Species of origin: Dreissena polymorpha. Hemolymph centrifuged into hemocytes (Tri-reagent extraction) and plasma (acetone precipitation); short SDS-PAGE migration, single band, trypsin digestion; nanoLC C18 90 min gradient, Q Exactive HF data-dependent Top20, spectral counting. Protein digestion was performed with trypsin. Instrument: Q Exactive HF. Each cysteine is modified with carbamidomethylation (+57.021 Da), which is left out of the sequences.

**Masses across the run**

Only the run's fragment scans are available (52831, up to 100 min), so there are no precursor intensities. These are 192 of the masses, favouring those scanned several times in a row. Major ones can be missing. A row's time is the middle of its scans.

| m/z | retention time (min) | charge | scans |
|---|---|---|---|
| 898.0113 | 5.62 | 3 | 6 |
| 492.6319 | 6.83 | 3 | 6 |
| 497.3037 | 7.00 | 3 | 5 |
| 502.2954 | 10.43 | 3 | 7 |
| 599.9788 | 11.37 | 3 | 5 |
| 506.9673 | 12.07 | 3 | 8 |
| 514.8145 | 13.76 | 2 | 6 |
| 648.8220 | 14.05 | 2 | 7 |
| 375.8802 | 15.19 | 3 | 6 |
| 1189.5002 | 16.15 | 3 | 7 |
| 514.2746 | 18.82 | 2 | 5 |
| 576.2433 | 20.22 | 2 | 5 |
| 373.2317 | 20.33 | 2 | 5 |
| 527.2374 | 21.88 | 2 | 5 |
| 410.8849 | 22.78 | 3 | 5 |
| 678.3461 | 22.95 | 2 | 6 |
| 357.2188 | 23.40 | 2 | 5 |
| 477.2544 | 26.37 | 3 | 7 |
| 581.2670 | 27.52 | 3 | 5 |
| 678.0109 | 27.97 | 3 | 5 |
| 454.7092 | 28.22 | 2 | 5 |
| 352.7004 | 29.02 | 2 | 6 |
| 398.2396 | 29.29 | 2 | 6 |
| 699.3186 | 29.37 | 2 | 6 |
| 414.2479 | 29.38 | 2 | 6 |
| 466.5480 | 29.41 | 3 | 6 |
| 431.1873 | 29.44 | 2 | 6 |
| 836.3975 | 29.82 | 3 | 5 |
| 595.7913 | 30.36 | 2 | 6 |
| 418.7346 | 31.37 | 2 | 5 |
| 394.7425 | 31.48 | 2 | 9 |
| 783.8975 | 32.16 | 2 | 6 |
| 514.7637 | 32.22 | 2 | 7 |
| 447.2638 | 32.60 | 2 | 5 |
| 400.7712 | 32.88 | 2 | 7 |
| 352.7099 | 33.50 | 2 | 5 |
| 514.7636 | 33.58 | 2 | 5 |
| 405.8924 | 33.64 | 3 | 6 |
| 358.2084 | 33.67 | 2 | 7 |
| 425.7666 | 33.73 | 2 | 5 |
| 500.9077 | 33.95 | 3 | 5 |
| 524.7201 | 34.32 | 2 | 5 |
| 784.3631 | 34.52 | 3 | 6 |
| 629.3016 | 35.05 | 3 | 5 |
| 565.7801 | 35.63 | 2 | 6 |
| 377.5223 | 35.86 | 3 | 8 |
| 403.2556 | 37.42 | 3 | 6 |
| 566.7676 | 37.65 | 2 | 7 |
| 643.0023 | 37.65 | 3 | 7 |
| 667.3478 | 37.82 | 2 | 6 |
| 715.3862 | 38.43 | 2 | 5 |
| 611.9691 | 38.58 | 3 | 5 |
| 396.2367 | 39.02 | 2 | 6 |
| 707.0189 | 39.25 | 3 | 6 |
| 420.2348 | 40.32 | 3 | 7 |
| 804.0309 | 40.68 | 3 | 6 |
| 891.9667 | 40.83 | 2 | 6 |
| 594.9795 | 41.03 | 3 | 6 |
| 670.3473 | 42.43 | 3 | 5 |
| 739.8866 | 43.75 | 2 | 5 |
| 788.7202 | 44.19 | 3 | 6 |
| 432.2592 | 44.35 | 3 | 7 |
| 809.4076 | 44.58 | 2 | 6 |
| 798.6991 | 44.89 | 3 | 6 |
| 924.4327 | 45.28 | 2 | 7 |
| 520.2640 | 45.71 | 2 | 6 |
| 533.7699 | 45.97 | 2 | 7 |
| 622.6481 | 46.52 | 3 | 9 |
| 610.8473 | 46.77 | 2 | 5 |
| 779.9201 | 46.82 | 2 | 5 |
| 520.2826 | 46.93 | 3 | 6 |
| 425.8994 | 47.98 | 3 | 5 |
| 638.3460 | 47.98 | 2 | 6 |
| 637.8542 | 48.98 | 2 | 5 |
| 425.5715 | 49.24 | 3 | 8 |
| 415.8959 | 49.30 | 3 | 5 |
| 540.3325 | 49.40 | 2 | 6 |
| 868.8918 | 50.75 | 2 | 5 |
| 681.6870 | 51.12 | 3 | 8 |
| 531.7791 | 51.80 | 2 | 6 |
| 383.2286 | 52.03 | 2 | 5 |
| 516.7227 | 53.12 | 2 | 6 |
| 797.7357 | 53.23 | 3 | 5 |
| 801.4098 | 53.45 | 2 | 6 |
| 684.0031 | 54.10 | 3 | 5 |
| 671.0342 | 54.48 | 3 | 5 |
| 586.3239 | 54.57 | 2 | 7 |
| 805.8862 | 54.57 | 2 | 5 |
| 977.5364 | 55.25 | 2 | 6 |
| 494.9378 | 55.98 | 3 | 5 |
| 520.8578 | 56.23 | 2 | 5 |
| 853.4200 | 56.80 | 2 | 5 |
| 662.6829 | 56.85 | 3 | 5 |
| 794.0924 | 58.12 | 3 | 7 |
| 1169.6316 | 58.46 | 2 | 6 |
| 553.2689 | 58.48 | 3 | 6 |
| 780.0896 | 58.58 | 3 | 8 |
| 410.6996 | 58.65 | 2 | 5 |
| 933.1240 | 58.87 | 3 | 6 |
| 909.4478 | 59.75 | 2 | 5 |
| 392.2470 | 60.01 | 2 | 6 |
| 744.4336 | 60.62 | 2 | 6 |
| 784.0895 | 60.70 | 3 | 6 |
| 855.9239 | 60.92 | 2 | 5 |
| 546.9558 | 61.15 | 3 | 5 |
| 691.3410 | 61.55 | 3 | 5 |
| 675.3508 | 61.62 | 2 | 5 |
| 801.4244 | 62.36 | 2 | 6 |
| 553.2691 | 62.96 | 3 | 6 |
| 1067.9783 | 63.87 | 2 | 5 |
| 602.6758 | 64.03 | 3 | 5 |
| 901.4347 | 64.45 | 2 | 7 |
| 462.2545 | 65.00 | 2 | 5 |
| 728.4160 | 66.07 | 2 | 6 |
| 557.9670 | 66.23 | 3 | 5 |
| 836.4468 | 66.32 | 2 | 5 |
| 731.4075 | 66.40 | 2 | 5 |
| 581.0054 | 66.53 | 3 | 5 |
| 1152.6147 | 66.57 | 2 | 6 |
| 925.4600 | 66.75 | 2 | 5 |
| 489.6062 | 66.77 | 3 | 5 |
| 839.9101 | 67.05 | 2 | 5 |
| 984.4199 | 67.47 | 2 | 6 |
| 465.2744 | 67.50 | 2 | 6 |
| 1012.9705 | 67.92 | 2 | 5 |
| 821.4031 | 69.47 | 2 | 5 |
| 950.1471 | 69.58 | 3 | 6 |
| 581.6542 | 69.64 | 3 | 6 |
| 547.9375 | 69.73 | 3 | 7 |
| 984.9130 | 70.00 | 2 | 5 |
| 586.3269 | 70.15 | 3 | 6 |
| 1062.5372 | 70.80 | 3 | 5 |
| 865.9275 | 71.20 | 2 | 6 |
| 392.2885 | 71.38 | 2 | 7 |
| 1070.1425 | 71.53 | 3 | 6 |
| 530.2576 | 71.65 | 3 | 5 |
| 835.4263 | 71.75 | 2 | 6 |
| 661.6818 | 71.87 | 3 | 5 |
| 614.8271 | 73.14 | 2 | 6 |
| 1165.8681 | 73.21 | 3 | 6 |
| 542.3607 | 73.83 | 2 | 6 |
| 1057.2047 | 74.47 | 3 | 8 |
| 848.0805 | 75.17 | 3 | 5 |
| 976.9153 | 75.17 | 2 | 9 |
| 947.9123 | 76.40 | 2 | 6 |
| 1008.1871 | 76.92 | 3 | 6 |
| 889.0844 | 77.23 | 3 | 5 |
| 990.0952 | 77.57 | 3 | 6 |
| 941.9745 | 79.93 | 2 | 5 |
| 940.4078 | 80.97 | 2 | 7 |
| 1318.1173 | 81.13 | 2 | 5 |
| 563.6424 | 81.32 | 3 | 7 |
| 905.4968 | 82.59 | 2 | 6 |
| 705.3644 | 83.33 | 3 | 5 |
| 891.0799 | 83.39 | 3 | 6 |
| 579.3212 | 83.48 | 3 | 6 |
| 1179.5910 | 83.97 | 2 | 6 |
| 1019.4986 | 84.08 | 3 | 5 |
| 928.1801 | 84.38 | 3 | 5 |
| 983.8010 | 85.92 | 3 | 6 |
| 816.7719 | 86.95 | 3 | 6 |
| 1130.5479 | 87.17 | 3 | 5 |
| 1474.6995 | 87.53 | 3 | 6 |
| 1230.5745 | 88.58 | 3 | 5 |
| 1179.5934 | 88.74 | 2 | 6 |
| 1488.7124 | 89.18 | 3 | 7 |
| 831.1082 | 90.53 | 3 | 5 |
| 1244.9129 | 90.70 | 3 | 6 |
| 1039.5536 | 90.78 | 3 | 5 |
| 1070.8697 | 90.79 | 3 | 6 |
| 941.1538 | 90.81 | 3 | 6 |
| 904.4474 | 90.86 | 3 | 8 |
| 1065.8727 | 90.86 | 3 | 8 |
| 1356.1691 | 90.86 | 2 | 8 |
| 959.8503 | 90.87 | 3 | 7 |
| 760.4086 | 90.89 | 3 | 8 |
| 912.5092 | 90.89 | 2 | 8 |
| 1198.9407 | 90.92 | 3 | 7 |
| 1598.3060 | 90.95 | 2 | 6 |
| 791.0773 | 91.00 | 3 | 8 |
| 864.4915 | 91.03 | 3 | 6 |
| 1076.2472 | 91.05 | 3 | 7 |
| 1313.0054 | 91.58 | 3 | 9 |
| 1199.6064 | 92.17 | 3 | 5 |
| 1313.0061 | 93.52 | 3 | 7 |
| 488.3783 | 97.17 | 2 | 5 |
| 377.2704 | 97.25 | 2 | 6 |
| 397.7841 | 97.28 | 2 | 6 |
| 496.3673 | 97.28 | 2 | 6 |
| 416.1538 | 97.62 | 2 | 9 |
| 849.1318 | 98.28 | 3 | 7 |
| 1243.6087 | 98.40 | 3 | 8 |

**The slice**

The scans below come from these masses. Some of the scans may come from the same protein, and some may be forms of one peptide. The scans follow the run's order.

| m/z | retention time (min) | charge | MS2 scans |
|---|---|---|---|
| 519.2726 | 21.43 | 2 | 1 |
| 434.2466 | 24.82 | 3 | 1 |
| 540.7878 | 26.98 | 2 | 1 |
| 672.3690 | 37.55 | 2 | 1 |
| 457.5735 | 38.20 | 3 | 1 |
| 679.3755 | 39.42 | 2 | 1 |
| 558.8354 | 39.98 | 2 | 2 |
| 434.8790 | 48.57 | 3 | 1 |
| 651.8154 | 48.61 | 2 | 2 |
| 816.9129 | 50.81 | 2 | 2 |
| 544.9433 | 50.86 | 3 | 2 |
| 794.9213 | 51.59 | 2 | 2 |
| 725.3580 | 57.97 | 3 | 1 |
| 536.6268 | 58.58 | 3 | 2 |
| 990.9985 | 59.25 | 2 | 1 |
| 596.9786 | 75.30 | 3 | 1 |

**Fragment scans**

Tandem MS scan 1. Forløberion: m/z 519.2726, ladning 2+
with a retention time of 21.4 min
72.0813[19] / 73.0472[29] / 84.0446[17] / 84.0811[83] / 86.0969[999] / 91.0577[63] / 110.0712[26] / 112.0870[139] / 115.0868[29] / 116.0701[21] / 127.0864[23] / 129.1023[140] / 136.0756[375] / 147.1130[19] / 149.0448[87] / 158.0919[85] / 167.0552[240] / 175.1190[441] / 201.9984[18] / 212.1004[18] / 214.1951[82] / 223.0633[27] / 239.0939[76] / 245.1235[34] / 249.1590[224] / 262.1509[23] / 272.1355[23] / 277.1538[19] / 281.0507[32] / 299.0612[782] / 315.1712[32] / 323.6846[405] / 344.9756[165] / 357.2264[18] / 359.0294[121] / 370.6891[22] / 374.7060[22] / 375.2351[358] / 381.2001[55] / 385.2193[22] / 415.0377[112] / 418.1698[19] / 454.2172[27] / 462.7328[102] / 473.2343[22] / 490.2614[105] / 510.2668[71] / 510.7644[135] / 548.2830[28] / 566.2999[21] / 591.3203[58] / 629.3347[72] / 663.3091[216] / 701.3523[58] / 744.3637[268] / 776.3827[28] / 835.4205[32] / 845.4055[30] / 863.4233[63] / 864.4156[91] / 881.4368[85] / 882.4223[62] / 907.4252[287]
Assignment: IYDRDLSR
Posterior probability: 0.99
Peak annotations: y1 (175.1190), y2 (262.1509), y3 (375.2351), y4 (490.2614), y5^2+ (323.6846), y6^2+ (381.2001), y7^2+ (462.7328), b2 (277.1538), b4 (548.2830), b5 (663.3091), b7 (863.4233), y1-17 (158.0919), y2-17 (245.1235), y3-18 (357.2264), y4-17 (473.2343), y5-17 (629.3347), y5-17^2+ (315.1712), y6-17 (744.3637), y7-17 (907.4252), y7-17^2+ (454.2172), a2 (249.1590), parent-18^2+ (510.2668), int DR (272.1355), int RDL (385.2193), imm. L/I (86.0969), imm. R-17 (112.0870), imm. Y (136.0756)

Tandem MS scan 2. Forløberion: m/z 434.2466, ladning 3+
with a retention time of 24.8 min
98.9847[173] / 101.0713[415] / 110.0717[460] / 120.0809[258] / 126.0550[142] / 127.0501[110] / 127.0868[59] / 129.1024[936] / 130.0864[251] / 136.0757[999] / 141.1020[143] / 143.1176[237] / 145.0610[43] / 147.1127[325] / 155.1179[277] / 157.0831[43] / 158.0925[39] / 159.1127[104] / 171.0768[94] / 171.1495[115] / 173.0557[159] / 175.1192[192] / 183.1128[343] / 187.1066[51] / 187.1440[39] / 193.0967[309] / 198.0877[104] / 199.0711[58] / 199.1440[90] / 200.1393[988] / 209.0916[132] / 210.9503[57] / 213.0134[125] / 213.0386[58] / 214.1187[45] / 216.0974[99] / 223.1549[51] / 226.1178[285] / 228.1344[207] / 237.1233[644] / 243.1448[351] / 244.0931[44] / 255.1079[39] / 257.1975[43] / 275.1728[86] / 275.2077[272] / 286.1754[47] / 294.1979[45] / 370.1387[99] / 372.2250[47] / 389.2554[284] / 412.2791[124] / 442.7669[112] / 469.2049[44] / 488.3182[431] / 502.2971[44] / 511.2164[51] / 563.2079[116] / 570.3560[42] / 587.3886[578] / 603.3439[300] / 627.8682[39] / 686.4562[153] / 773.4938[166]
Assignment: NLGDQSVVVNKK
Posterior probability: 0.99
Peak annotations: y1 (147.1127), y2 (275.2077), y3 (389.2554), y4 (488.3182), y5 (587.3886), y5^2+ (294.1979), y6 (686.4562), y7 (773.4938), b2 (228.1344), y1-18 (129.1024), y1-17 (130.0864), y2-18 (257.1975), y3-17 (372.2250), y5-17 (570.3560), y8-17^2+ (442.7669), b5-17 (511.2164), a2 (200.1393), int SVV (286.1754), imm. Q (101.0713)

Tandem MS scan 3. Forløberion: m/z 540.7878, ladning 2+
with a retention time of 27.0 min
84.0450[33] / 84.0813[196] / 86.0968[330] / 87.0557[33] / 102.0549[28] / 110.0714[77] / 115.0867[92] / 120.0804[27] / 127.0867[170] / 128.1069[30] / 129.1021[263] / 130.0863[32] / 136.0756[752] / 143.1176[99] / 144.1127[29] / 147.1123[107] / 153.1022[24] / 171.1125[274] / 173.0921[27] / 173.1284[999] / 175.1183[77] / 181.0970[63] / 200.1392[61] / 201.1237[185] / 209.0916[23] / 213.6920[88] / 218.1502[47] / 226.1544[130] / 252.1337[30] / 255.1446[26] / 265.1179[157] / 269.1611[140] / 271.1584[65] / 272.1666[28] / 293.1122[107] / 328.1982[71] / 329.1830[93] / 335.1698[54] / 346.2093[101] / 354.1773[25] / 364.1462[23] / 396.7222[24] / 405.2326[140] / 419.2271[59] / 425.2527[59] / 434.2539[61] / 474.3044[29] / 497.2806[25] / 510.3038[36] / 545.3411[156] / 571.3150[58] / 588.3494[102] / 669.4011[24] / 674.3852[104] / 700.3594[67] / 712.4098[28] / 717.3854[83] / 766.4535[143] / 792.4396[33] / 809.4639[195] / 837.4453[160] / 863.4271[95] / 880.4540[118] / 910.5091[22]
Assignment: no reliable match

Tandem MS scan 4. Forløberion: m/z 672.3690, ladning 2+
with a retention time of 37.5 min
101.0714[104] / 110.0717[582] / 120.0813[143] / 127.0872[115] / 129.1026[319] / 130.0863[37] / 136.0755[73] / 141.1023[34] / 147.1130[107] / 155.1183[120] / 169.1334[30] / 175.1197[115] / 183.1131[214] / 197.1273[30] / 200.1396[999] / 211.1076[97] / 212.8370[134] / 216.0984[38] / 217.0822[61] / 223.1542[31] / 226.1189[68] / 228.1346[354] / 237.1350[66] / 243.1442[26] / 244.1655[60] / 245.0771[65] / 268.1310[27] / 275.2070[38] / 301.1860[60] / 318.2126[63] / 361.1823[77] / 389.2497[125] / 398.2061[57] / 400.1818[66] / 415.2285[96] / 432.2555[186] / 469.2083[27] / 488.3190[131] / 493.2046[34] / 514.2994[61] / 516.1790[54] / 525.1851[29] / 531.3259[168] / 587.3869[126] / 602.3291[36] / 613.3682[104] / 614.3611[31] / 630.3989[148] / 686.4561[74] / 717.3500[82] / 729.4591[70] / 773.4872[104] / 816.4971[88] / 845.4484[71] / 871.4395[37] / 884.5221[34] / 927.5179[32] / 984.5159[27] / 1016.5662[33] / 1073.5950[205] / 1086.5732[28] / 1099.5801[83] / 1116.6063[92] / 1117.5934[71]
Compared with scan 2, this peptide measures about 43.01 Da heavier. Recurring here: scan 2's b2 and y1. Shifted by that mass: that scan's y2 to 318.2126, y3 to 432.2555, y4 to 531.3259, y5 to 630.3989, y6 to 729.4591.
Assignment: NLGDQSVVVNK(+43.01)K
Posterior probability: 0.90
Peak annotations: y1 (147.1130), y2 (318.2126), y3 (432.2555), y4 (531.3259), y5 (630.3989), y6 (729.4591), y7 (816.4971), y10 (1116.6063), b2 (228.1346), b4 (400.1818), y1-18 (129.1026), y1-17 (130.0863), y2-17 (301.1860), y3-17 (415.2285), y4-17 (514.2994), y5-17 (613.3682), y8-17 (927.5179), y10-17 (1099.5801), b2-17 (211.1076), b3-17 (268.1310), a2 (200.1396), int QS (216.0984), imm. Q (101.0714)

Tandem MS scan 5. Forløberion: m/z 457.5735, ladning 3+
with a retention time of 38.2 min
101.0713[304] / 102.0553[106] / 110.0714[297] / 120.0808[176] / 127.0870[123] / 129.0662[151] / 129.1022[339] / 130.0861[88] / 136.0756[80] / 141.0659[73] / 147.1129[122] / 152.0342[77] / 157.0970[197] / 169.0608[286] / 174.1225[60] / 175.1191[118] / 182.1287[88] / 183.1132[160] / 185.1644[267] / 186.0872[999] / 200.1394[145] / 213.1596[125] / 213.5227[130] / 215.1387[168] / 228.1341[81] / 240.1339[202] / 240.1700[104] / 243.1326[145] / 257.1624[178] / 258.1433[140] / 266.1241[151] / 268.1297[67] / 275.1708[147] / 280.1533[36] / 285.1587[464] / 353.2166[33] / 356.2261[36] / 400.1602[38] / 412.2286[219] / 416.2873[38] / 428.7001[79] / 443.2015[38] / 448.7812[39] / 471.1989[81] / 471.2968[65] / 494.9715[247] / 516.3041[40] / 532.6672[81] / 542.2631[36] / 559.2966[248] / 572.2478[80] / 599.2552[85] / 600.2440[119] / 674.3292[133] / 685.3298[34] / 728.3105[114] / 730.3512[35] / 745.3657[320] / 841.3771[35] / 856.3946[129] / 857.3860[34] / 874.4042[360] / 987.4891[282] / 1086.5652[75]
Assignment: VGQVLEADFHQK
Posterior probability: 0.99
Peak annotations: y1 (147.1129), y2 (275.1708), y3 (412.2286), y4 (559.2966), y4^2+ (280.1533), y5 (674.3292), y6 (745.3657), y7 (874.4042), y8 (987.4891), y9 (1086.5652), b2 (157.0970), b3 (285.1587), y1-17 (130.0861), y2-17 (258.1433), y4-17 (542.2631), y7-18 (856.3946), y7-17 (857.3860), y7-18^2+ (428.7001), b3-17 (268.1297), a2 (129.1022), a3 (257.1624), int VL-28 (185.1644), int GQ (186.0872), int QV-28 (200.1394), int VL (213.1596), int LE-28 (215.1387), int QV (228.1341), int LE (243.1326), int HQ (266.1241), int DFH (400.1602), int ADFH (471.1989), imm. Q (101.0713), imm. E (102.0553), imm. H (110.0714), imm. F (120.0808)

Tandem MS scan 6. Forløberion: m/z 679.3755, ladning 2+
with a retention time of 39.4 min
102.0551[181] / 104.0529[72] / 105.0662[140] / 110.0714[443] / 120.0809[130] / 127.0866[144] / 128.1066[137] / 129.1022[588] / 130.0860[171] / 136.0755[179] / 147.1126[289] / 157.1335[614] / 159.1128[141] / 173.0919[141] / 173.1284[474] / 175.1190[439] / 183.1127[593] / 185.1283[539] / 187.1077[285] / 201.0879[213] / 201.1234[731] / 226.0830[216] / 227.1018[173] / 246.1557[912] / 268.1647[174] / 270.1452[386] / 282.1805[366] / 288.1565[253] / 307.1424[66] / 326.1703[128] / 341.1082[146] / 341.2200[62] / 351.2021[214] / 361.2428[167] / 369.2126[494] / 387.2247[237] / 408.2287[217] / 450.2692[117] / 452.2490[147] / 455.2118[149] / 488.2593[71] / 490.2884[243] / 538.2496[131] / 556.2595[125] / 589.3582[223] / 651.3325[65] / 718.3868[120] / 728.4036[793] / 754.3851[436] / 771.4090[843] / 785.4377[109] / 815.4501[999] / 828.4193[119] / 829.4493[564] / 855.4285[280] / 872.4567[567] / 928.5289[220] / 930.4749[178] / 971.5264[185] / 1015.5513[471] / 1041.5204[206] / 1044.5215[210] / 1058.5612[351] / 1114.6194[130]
Assignment: VTVSVTPAK(+43.01)ADAR
Posterior probability: 0.90
Peak annotations: y1 (175.1190), y2 (246.1557), y7 (771.4090), y8 (872.4567), y9 (971.5264), y10 (1058.5612), b2 (201.1234), b4 (387.2247), y7-17 (754.3851), y8-17 (855.4285), b2-18 (183.1127), b3-18 (282.1805), b4-18 (369.2126), a2 (173.1284), int TPA (270.1452), int TVS (288.1565)

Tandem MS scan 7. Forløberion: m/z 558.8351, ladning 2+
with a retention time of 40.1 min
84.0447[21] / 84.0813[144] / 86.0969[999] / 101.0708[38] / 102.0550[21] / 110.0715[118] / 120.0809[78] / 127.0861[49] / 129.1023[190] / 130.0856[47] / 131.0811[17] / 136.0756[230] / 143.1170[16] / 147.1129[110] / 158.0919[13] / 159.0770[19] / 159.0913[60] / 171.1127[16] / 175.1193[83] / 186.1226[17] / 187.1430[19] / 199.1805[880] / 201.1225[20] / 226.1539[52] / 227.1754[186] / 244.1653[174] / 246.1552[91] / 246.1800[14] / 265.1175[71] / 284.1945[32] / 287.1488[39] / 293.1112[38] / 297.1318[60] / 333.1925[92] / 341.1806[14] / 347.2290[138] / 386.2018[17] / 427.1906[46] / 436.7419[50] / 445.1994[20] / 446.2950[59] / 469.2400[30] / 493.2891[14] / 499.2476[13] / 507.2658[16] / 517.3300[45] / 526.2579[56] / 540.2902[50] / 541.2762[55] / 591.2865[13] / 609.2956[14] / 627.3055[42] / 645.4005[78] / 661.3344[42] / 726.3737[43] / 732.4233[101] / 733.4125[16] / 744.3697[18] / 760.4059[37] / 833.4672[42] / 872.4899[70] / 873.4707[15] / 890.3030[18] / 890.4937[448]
Assignment: LIGTSGAAVTVK
Posterior probability: 0.99
Peak annotations: y1 (147.1129), y2 (246.1800), y3 (347.2290), y4 (446.2950), y5 (517.3300), y7 (645.4005), y8 (732.4233), y9 (833.4672), y10 (890.4937), b2 (227.1754), b3 (284.1945), y1-18 (129.1023), y1-17 (130.0856), y10-18 (872.4899), y10-17 (873.4707), y10-18^2+ (436.7419), y11-18^2+ (493.2891), a2 (199.1805), int GT-28 (131.0811), int IG-28 (143.1170), int GT (159.0770), int IG (171.1127), int VT (201.1225), imm. K-17 (84.0813), imm. L/I (86.0969)

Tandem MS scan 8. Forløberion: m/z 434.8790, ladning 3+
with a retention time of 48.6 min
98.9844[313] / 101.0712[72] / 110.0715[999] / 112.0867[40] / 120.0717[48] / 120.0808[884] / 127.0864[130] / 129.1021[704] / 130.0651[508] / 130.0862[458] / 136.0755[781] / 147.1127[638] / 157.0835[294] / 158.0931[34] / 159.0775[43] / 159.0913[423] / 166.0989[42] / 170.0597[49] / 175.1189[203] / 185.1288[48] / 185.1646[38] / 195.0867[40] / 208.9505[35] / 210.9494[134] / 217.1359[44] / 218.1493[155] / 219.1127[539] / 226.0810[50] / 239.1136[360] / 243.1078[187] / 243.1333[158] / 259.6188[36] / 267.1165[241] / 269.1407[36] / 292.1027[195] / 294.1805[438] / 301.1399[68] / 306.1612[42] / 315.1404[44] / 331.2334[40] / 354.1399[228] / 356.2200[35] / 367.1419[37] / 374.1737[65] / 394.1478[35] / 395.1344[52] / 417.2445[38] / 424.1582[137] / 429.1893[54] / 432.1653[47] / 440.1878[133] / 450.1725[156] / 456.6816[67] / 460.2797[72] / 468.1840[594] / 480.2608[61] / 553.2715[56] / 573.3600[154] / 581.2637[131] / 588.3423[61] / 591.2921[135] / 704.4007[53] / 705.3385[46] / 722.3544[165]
Assignment: HTDNLNQWFK
Posterior probability: 0.99
Peak annotations: y1 (147.1127), y2 (294.1805), y3 (480.2608), y5 (722.3544), b2 (239.1136), b3 (354.1399), b4 (468.1840), b5 (581.2637), y1-18 (129.1021), y1-17 (130.0862), y4-17 (591.2921), y5-17 (705.3385), b4-18 (450.1725), b4-17^2+ (226.0810), a4 (440.1878), a5 (553.2715), int NQ (243.1078), int NQW (429.1893), imm. Q (101.0712), imm. H (110.0715), imm. F (120.0808), imm. W (159.0913)

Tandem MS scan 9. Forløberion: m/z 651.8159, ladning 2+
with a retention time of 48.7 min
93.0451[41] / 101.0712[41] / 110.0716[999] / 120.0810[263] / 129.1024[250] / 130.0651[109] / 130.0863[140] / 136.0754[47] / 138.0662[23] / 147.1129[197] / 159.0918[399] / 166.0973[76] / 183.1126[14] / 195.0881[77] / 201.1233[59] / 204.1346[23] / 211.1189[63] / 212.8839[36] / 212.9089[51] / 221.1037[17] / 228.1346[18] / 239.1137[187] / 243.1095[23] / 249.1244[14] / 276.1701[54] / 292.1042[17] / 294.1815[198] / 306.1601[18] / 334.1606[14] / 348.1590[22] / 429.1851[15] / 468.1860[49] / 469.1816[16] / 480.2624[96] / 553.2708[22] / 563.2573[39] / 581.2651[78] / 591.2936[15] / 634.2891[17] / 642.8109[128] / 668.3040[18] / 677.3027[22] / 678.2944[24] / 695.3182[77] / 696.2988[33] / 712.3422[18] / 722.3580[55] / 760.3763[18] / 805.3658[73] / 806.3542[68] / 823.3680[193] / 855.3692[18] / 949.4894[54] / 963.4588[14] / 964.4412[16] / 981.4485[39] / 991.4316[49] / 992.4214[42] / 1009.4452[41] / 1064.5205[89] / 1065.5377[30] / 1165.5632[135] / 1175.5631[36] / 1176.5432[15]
The same neutral mass as scan 8, at another charge and at about the same time. The peaks in common include that scan's b2, b4, b5, y1, y2, y3 and y5.
Assignment: HTDNLNQWFK
Posterior probability: 0.99
Peak annotations: y1 (147.1129), y2 (294.1815), y3 (480.2624), y5 (722.3580), y7 (949.4894), y8 (1064.5205), y9 (1165.5632), b2 (239.1137), b4 (468.1860), b5 (581.2651), b6 (695.3182), b6^2+ (348.1590), b7 (823.3680), b8 (1009.4452), y1-18 (129.1024), y1-17 (130.0863), y2-18 (276.1701), y4-17 (591.2936), b2-18 (221.1037), b5-18 (563.2573), b6-18 (677.3027), b6-17 (678.2944), b7-18 (805.3658), b7-17 (806.3542), b8-18 (991.4316), b8-17 (992.4214), a2 (211.1189), a5 (553.2708), a8 (981.4485), parent-18^2+ (642.8109), int NL (228.1346), int NQ (243.1095), int NQW (429.1851), imm. Q (101.0712), imm. H (110.0716), imm. F (120.0810), imm. W (159.0918)

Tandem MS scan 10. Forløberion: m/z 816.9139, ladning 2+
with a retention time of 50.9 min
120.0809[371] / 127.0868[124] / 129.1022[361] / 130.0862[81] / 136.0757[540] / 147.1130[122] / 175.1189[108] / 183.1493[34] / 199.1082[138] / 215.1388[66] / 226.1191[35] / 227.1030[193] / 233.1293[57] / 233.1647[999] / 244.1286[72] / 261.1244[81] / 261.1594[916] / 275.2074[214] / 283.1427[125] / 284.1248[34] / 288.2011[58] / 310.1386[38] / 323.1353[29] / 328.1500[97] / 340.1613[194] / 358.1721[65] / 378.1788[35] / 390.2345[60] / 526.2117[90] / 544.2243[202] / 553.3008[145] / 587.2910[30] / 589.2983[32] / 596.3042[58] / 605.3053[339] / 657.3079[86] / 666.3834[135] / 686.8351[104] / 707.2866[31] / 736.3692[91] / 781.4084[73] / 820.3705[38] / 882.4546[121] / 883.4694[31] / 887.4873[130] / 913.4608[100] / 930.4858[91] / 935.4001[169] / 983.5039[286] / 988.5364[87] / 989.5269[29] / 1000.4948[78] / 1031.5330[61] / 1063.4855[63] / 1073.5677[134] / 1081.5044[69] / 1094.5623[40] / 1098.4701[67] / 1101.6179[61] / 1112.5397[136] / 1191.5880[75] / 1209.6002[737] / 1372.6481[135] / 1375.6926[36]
Assignment: IFYPETTDIYDKK
Posterior probability: 0.99
Peak annotations: y1 (147.1130), y2 (275.2074), y3 (390.2345), y4 (553.3008), y5 (666.3834), y6 (781.4084), y7 (882.4546), y8 (983.5039), y9 (1112.5397), y10 (1209.6002), y10^2+ (605.3053), y11^2+ (686.8351), b2 (261.1594), y1-18 (129.1022), y1-17 (130.0862), y10-18 (1191.5880), y10-18^2+ (596.3042), a2 (233.1647), int PE-28 (199.1082), int PE (227.1030), int YP-28 (233.1293), int DK (244.1286), int YP (261.1244), int PET-18 (310.1386), int PET (328.1500), int PETTD (544.2243), int PETTDI (657.3079), imm. F (120.0809), imm. Y (136.0757)

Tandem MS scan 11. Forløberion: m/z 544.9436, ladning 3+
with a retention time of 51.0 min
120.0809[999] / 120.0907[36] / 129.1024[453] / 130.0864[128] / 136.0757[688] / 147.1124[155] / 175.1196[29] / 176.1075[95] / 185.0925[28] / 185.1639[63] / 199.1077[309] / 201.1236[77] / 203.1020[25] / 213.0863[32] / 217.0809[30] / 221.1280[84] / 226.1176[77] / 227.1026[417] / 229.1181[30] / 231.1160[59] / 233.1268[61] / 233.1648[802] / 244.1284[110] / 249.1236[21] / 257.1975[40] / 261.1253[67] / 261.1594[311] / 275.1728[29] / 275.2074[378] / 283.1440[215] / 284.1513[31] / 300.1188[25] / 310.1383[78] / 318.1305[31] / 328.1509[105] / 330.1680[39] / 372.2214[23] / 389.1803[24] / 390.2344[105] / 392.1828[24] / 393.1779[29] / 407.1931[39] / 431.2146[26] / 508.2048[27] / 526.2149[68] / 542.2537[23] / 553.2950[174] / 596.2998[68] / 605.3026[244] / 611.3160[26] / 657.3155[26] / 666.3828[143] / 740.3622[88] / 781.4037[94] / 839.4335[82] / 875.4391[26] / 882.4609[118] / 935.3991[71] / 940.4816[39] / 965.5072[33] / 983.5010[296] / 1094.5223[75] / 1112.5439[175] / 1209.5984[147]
The same neutral mass as scan 10, at another charge and at about the same time. Recurring here: that scan's y4, y5, y6, y7, y8, y9, y10 and y10^2+.
Assignment: IFYPETTDIYDKK
Posterior probability: 0.99
Peak annotations: y1 (147.1124), y2 (275.2074), y3 (390.2344), y4 (553.2950), y5 (666.3828), y6 (781.4037), y7 (882.4609), y8 (983.5010), y9 (1112.5439), y10 (1209.5984), y10^2+ (605.3026), b2 (261.1594), y1-18 (129.1024), y1-17 (130.0864), y2-18 (257.1975), y3-18 (372.2214), y10-18^2+ (596.2998), a2 (233.1648), int TT-18 (185.0925), int PE-28 (199.1077), int DI-28 (201.1236), int TT (203.1020), int TD (217.0809), int PE (227.1026), int DI (229.1181), int YP-28 (233.1268), int DK (244.1284), int YP (261.1253), int TTD-18 (300.1188), int PET-18 (310.1383), int TTD (318.1305), int PET (328.1509), int TDI (330.1680), int DIY (392.1828), int YDK (407.1931), int TTDI (431.2146), imm. F (120.0809), imm. Y (136.0757)

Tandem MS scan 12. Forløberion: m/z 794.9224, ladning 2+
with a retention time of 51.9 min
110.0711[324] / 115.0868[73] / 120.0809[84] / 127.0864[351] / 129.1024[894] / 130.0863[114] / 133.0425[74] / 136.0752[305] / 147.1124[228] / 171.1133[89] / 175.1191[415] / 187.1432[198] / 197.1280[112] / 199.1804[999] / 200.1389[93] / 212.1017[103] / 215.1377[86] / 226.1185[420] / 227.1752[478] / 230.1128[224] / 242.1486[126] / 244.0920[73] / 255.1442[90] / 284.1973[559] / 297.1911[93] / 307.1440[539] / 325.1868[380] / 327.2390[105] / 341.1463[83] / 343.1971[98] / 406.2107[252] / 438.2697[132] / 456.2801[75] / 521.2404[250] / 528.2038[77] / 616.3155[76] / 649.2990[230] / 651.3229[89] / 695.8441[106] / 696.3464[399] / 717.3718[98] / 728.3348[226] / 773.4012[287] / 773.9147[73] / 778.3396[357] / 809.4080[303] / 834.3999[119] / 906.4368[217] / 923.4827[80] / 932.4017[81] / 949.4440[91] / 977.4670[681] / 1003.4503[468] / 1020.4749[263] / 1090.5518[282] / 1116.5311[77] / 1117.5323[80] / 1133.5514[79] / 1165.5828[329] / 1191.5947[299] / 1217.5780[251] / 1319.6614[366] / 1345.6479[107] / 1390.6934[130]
Assignment: LLGATIAK(+43.01)EQDVCK
Posterior probability: 0.90
Peak annotations: y1 (147.1124), y2 (307.1440), y3 (406.2107), y4 (521.2404), y5 (649.2990), y6 (778.3396), y7 (949.4440), y8 (1020.4749), y9 (1133.5514), b2 (227.1752), b3 (284.1973), b5 (456.2801), y1-18 (129.1024), y1-17 (130.0863), y7-17 (932.4017), y8-17 (1003.4503), y9-17 (1116.5311), y10-17 (1217.5780), y12-17 (1345.6479), b5-18 (438.2697), a2 (199.1804), int GAT-18 (212.1017), int GAT (230.1128), int LGA (242.1486), int LGAT (343.1971), imm. C(cam) (133.0425), y9-17 iso1 (1117.5323)

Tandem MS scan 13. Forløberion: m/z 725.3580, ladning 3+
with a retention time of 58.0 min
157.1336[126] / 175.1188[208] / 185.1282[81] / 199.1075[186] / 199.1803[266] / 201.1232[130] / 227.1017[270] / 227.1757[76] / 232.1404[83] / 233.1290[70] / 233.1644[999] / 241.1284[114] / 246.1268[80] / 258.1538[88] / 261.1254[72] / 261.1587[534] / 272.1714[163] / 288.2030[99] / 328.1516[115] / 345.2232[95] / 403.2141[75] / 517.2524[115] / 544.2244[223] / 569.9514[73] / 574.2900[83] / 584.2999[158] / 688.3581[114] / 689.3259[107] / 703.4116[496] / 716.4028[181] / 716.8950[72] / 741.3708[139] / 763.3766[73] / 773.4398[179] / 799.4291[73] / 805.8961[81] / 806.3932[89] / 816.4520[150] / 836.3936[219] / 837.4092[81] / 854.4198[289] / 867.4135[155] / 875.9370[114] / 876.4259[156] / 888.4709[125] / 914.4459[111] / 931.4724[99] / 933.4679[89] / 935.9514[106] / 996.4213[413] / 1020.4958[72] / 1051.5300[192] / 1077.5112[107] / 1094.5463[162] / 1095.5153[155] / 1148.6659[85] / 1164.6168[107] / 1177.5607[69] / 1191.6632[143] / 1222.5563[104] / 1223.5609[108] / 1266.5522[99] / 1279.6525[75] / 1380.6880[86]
Assignment: not identified

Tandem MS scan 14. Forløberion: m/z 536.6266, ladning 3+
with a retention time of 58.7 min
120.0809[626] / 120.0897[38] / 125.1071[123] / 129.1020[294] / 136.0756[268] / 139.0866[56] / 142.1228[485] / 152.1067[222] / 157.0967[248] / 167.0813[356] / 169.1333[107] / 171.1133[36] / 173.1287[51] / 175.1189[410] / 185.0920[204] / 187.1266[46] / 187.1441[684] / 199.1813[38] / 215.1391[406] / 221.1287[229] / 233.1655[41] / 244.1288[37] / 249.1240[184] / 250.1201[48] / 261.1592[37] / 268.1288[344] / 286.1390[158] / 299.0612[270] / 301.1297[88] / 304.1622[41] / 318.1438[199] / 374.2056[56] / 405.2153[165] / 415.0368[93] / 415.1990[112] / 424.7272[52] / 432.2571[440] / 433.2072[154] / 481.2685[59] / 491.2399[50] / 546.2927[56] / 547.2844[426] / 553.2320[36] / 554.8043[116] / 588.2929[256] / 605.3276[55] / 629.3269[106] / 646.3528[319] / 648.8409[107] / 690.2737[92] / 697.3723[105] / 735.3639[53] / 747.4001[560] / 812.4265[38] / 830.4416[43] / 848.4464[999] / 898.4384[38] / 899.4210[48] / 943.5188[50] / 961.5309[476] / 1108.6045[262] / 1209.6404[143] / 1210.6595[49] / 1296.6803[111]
Assignment: LTPSTFLTTVDKER
Posterior probability: 0.99
Peak annotations: y1 (175.1189), y2 (304.1622), y3 (432.2571), y4 (547.2844), y5 (646.3528), y6 (747.4001), y6^2+ (374.2056), y7 (848.4464), y7^2+ (424.7272), y8 (961.5309), y8^2+ (481.2685), y9 (1108.6045), y9^2+ (554.8043), y10 (1209.6404), y10^2+ (605.3276), y11 (1296.6803), y11^2+ (648.8409), y12^2+ (697.3723), b2 (215.1391), y7-18 (830.4416), y8-18 (943.5188), y9-17^2+ (546.2927), b6-18 (629.3269), a2 (187.1441), int PS-28 (157.0967), int PS-18 (167.0813), int PS (185.0920), int TF-28 (221.1287), int FL-28 (233.1655), int DK (244.1288), int TF (249.1240), int FL (261.1592), int TPS-18 (268.1288), int TPS (286.1390), int PSTF (433.2072), imm. F (120.0809)

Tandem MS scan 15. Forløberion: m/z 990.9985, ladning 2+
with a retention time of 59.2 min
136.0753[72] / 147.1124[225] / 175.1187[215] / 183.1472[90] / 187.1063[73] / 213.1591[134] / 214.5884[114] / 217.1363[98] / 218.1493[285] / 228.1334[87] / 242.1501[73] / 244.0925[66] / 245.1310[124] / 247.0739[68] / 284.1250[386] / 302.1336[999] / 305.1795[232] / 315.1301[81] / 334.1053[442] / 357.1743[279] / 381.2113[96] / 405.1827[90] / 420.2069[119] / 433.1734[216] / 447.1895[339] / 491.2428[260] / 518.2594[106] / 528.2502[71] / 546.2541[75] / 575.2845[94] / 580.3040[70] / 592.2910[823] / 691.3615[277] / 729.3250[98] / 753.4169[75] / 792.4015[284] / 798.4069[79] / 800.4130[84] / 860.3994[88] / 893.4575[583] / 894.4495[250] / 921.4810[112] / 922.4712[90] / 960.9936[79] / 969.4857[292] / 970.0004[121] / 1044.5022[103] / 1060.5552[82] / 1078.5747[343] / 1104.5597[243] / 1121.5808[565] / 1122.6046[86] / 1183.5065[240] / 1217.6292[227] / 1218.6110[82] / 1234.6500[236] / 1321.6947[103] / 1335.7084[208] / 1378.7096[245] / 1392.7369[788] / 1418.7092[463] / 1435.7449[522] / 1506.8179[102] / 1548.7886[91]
Assignment: VSDMLGGSLGK(+43.01)TTVTADSAK
Posterior probability: 0.90
Peak annotations: y1 (147.1124), y2 (218.1493), y3 (305.1795), y4 (420.2069), y5 (491.2428), y6 (592.2910), y7 (691.3615), y8 (792.4015), y9 (893.4575), y11 (1121.5808), y12 (1234.6500), y13 (1321.6947), y14 (1378.7096), y15 (1435.7449), b2 (187.1063), b3 (302.1336), b4 (433.1734), b5 (546.2541), y11-17 (1104.5597), y12-17 (1217.6292), y15-17 (1418.7092), b3-18 (284.1250), b5-18 (528.2502), b8-18 (729.3250), a5 (518.2594), int ML-28 (217.1363), int LGG (228.1334), int ML (245.1310), int DM (247.0739), int SDM (334.1053), int SDML (447.1895)

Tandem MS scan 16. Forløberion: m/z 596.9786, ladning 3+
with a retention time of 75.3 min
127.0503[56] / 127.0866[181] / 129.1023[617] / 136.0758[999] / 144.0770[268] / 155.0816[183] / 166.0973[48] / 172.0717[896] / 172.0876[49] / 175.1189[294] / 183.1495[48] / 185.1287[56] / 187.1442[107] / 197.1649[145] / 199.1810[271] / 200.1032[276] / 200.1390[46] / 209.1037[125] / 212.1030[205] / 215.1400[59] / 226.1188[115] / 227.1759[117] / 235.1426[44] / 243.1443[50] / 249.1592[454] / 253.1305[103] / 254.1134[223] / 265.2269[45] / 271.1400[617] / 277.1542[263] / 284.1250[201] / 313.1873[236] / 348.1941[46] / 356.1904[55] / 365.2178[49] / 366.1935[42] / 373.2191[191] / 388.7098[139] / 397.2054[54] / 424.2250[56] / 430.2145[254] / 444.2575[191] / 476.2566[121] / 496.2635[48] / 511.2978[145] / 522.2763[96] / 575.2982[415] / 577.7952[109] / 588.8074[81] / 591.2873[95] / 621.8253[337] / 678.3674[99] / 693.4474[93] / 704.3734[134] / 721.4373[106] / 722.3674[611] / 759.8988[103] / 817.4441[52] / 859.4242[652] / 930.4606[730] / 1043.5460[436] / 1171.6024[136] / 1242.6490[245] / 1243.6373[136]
Assignment: NGVYLAQLAHFMAPTR
Posterior probability: 0.99
Peak annotations: y1 (175.1189), y3 (373.2191), y4 (444.2575), y5 (575.2982), y6 (722.3674), y7 (859.4242), y7^2+ (430.2145), y8 (930.4606), y9 (1043.5460), y9^2+ (522.2763), y10 (1171.6024), y11 (1242.6490), y11^2+ (621.8253), y12^2+ (678.3674), y13^2+ (759.8988), b2 (172.0717), b3 (271.1400), y3-17 (356.1904), y10-17^2+ (577.7952), b3-18 (253.1305), b3-17 (254.1134), a2 (144.0770), a3 (243.1443), int LA (185.1287), int AQ (200.1032), int AH (209.1037), int YL-28 (249.1592), int YL (277.1542), int LAQ (313.1873), int YLA (348.1941), imm. Y (136.0758)

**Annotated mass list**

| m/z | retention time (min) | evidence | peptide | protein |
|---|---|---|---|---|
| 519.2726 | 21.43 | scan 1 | IYDRDLSR | Ras GTPase-activating-like protein IQGAP1 (A0A9D4K591) |
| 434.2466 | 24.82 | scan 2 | NLGDQSVVVNKK | Dolichyl-diphosphooligosaccharide--protein glycosyltransferase subunit 2 (A0A9D3YZQ2) |
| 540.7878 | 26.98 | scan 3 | unlabelled | - |
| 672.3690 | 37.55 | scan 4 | NLGDQSVVVNK(+43.01)K | Dolichyl-diphosphooligosaccharide--protein glycosyltransferase subunit 2 (A0A9D3YZQ2) |
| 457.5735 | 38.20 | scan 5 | VGQVLEADFHQK | Dolichyl-diphosphooligosaccharide--protein glycosyltransferase subunit 2 (A0A9D3YZQ2) |
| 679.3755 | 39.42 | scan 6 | VTVSVTPAK(+43.01)ADAR | Dolichyl-diphosphooligosaccharide--protein glycosyltransferase subunit 2 (A0A9D3YZQ2) |
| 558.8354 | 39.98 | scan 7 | LIGTSGAAVTVK | Dolichyl-diphosphooligosaccharide--protein glycosyltransferase subunit 2 (A0A9D3YZQ2) |
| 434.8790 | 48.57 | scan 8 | HTDNLNQWFK | Ras GTPase-activating-like protein IQGAP1 (A0A9D4K591) |
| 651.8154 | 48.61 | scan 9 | HTDNLNQWFK | Ras GTPase-activating-like protein IQGAP1 (A0A9D4K591) |
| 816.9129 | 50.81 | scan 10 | IFYPETTDIYDKK | Ras GTPase-activating-like protein IQGAP1 (A0A9D4K591) |
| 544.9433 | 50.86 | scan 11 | IFYPETTDIYDKK | Ras GTPase-activating-like protein IQGAP1 (A0A9D4K591) |
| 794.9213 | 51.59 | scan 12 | LLGATIAK(+43.01)EQDVCK | Dolichyl-diphosphooligosaccharide--protein glycosyltransferase subunit 2 (A0A9D3YZQ2) |
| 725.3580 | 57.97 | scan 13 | unlabelled | - |
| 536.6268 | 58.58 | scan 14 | LTPSTFLTTVDKER | Dolichyl-diphosphooligosaccharide--protein glycosyltransferase subunit 2 (A0A9D3YZQ2) |
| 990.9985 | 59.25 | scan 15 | VSDMLGGSLGK(+43.01)TTVTADSAK | Dolichyl-diphosphooligosaccharide--protein glycosyltransferase subunit 2 (A0A9D3YZQ2) |
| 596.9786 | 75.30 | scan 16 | NGVYLAQLAHFMAPTR | Ras GTPase-activating-like protein IQGAP1 (A0A9D4K591) |

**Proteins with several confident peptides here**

- Scans 1, 8, 9, 10, 11 and 16: 4 peptides of Ras GTPase-activating-like protein IQGAP1 (DPMN_106592, A0A9D4K591). These scans cover residues 192-207, 213-220, 230-239 and 249-261 of its 1609 residues.
- Scans 2, 4, 5, 6, 7, 12, 14 and 15: 7 peptides of Dolichyl-diphosphooligosaccharide--protein glycosyltransferase subunit 2 (DPMN_069810, A0A9D3YZQ2). These scans cover residues 20-33, 59-72, 289-320, 347-371 and 405-416 of its 501 residues.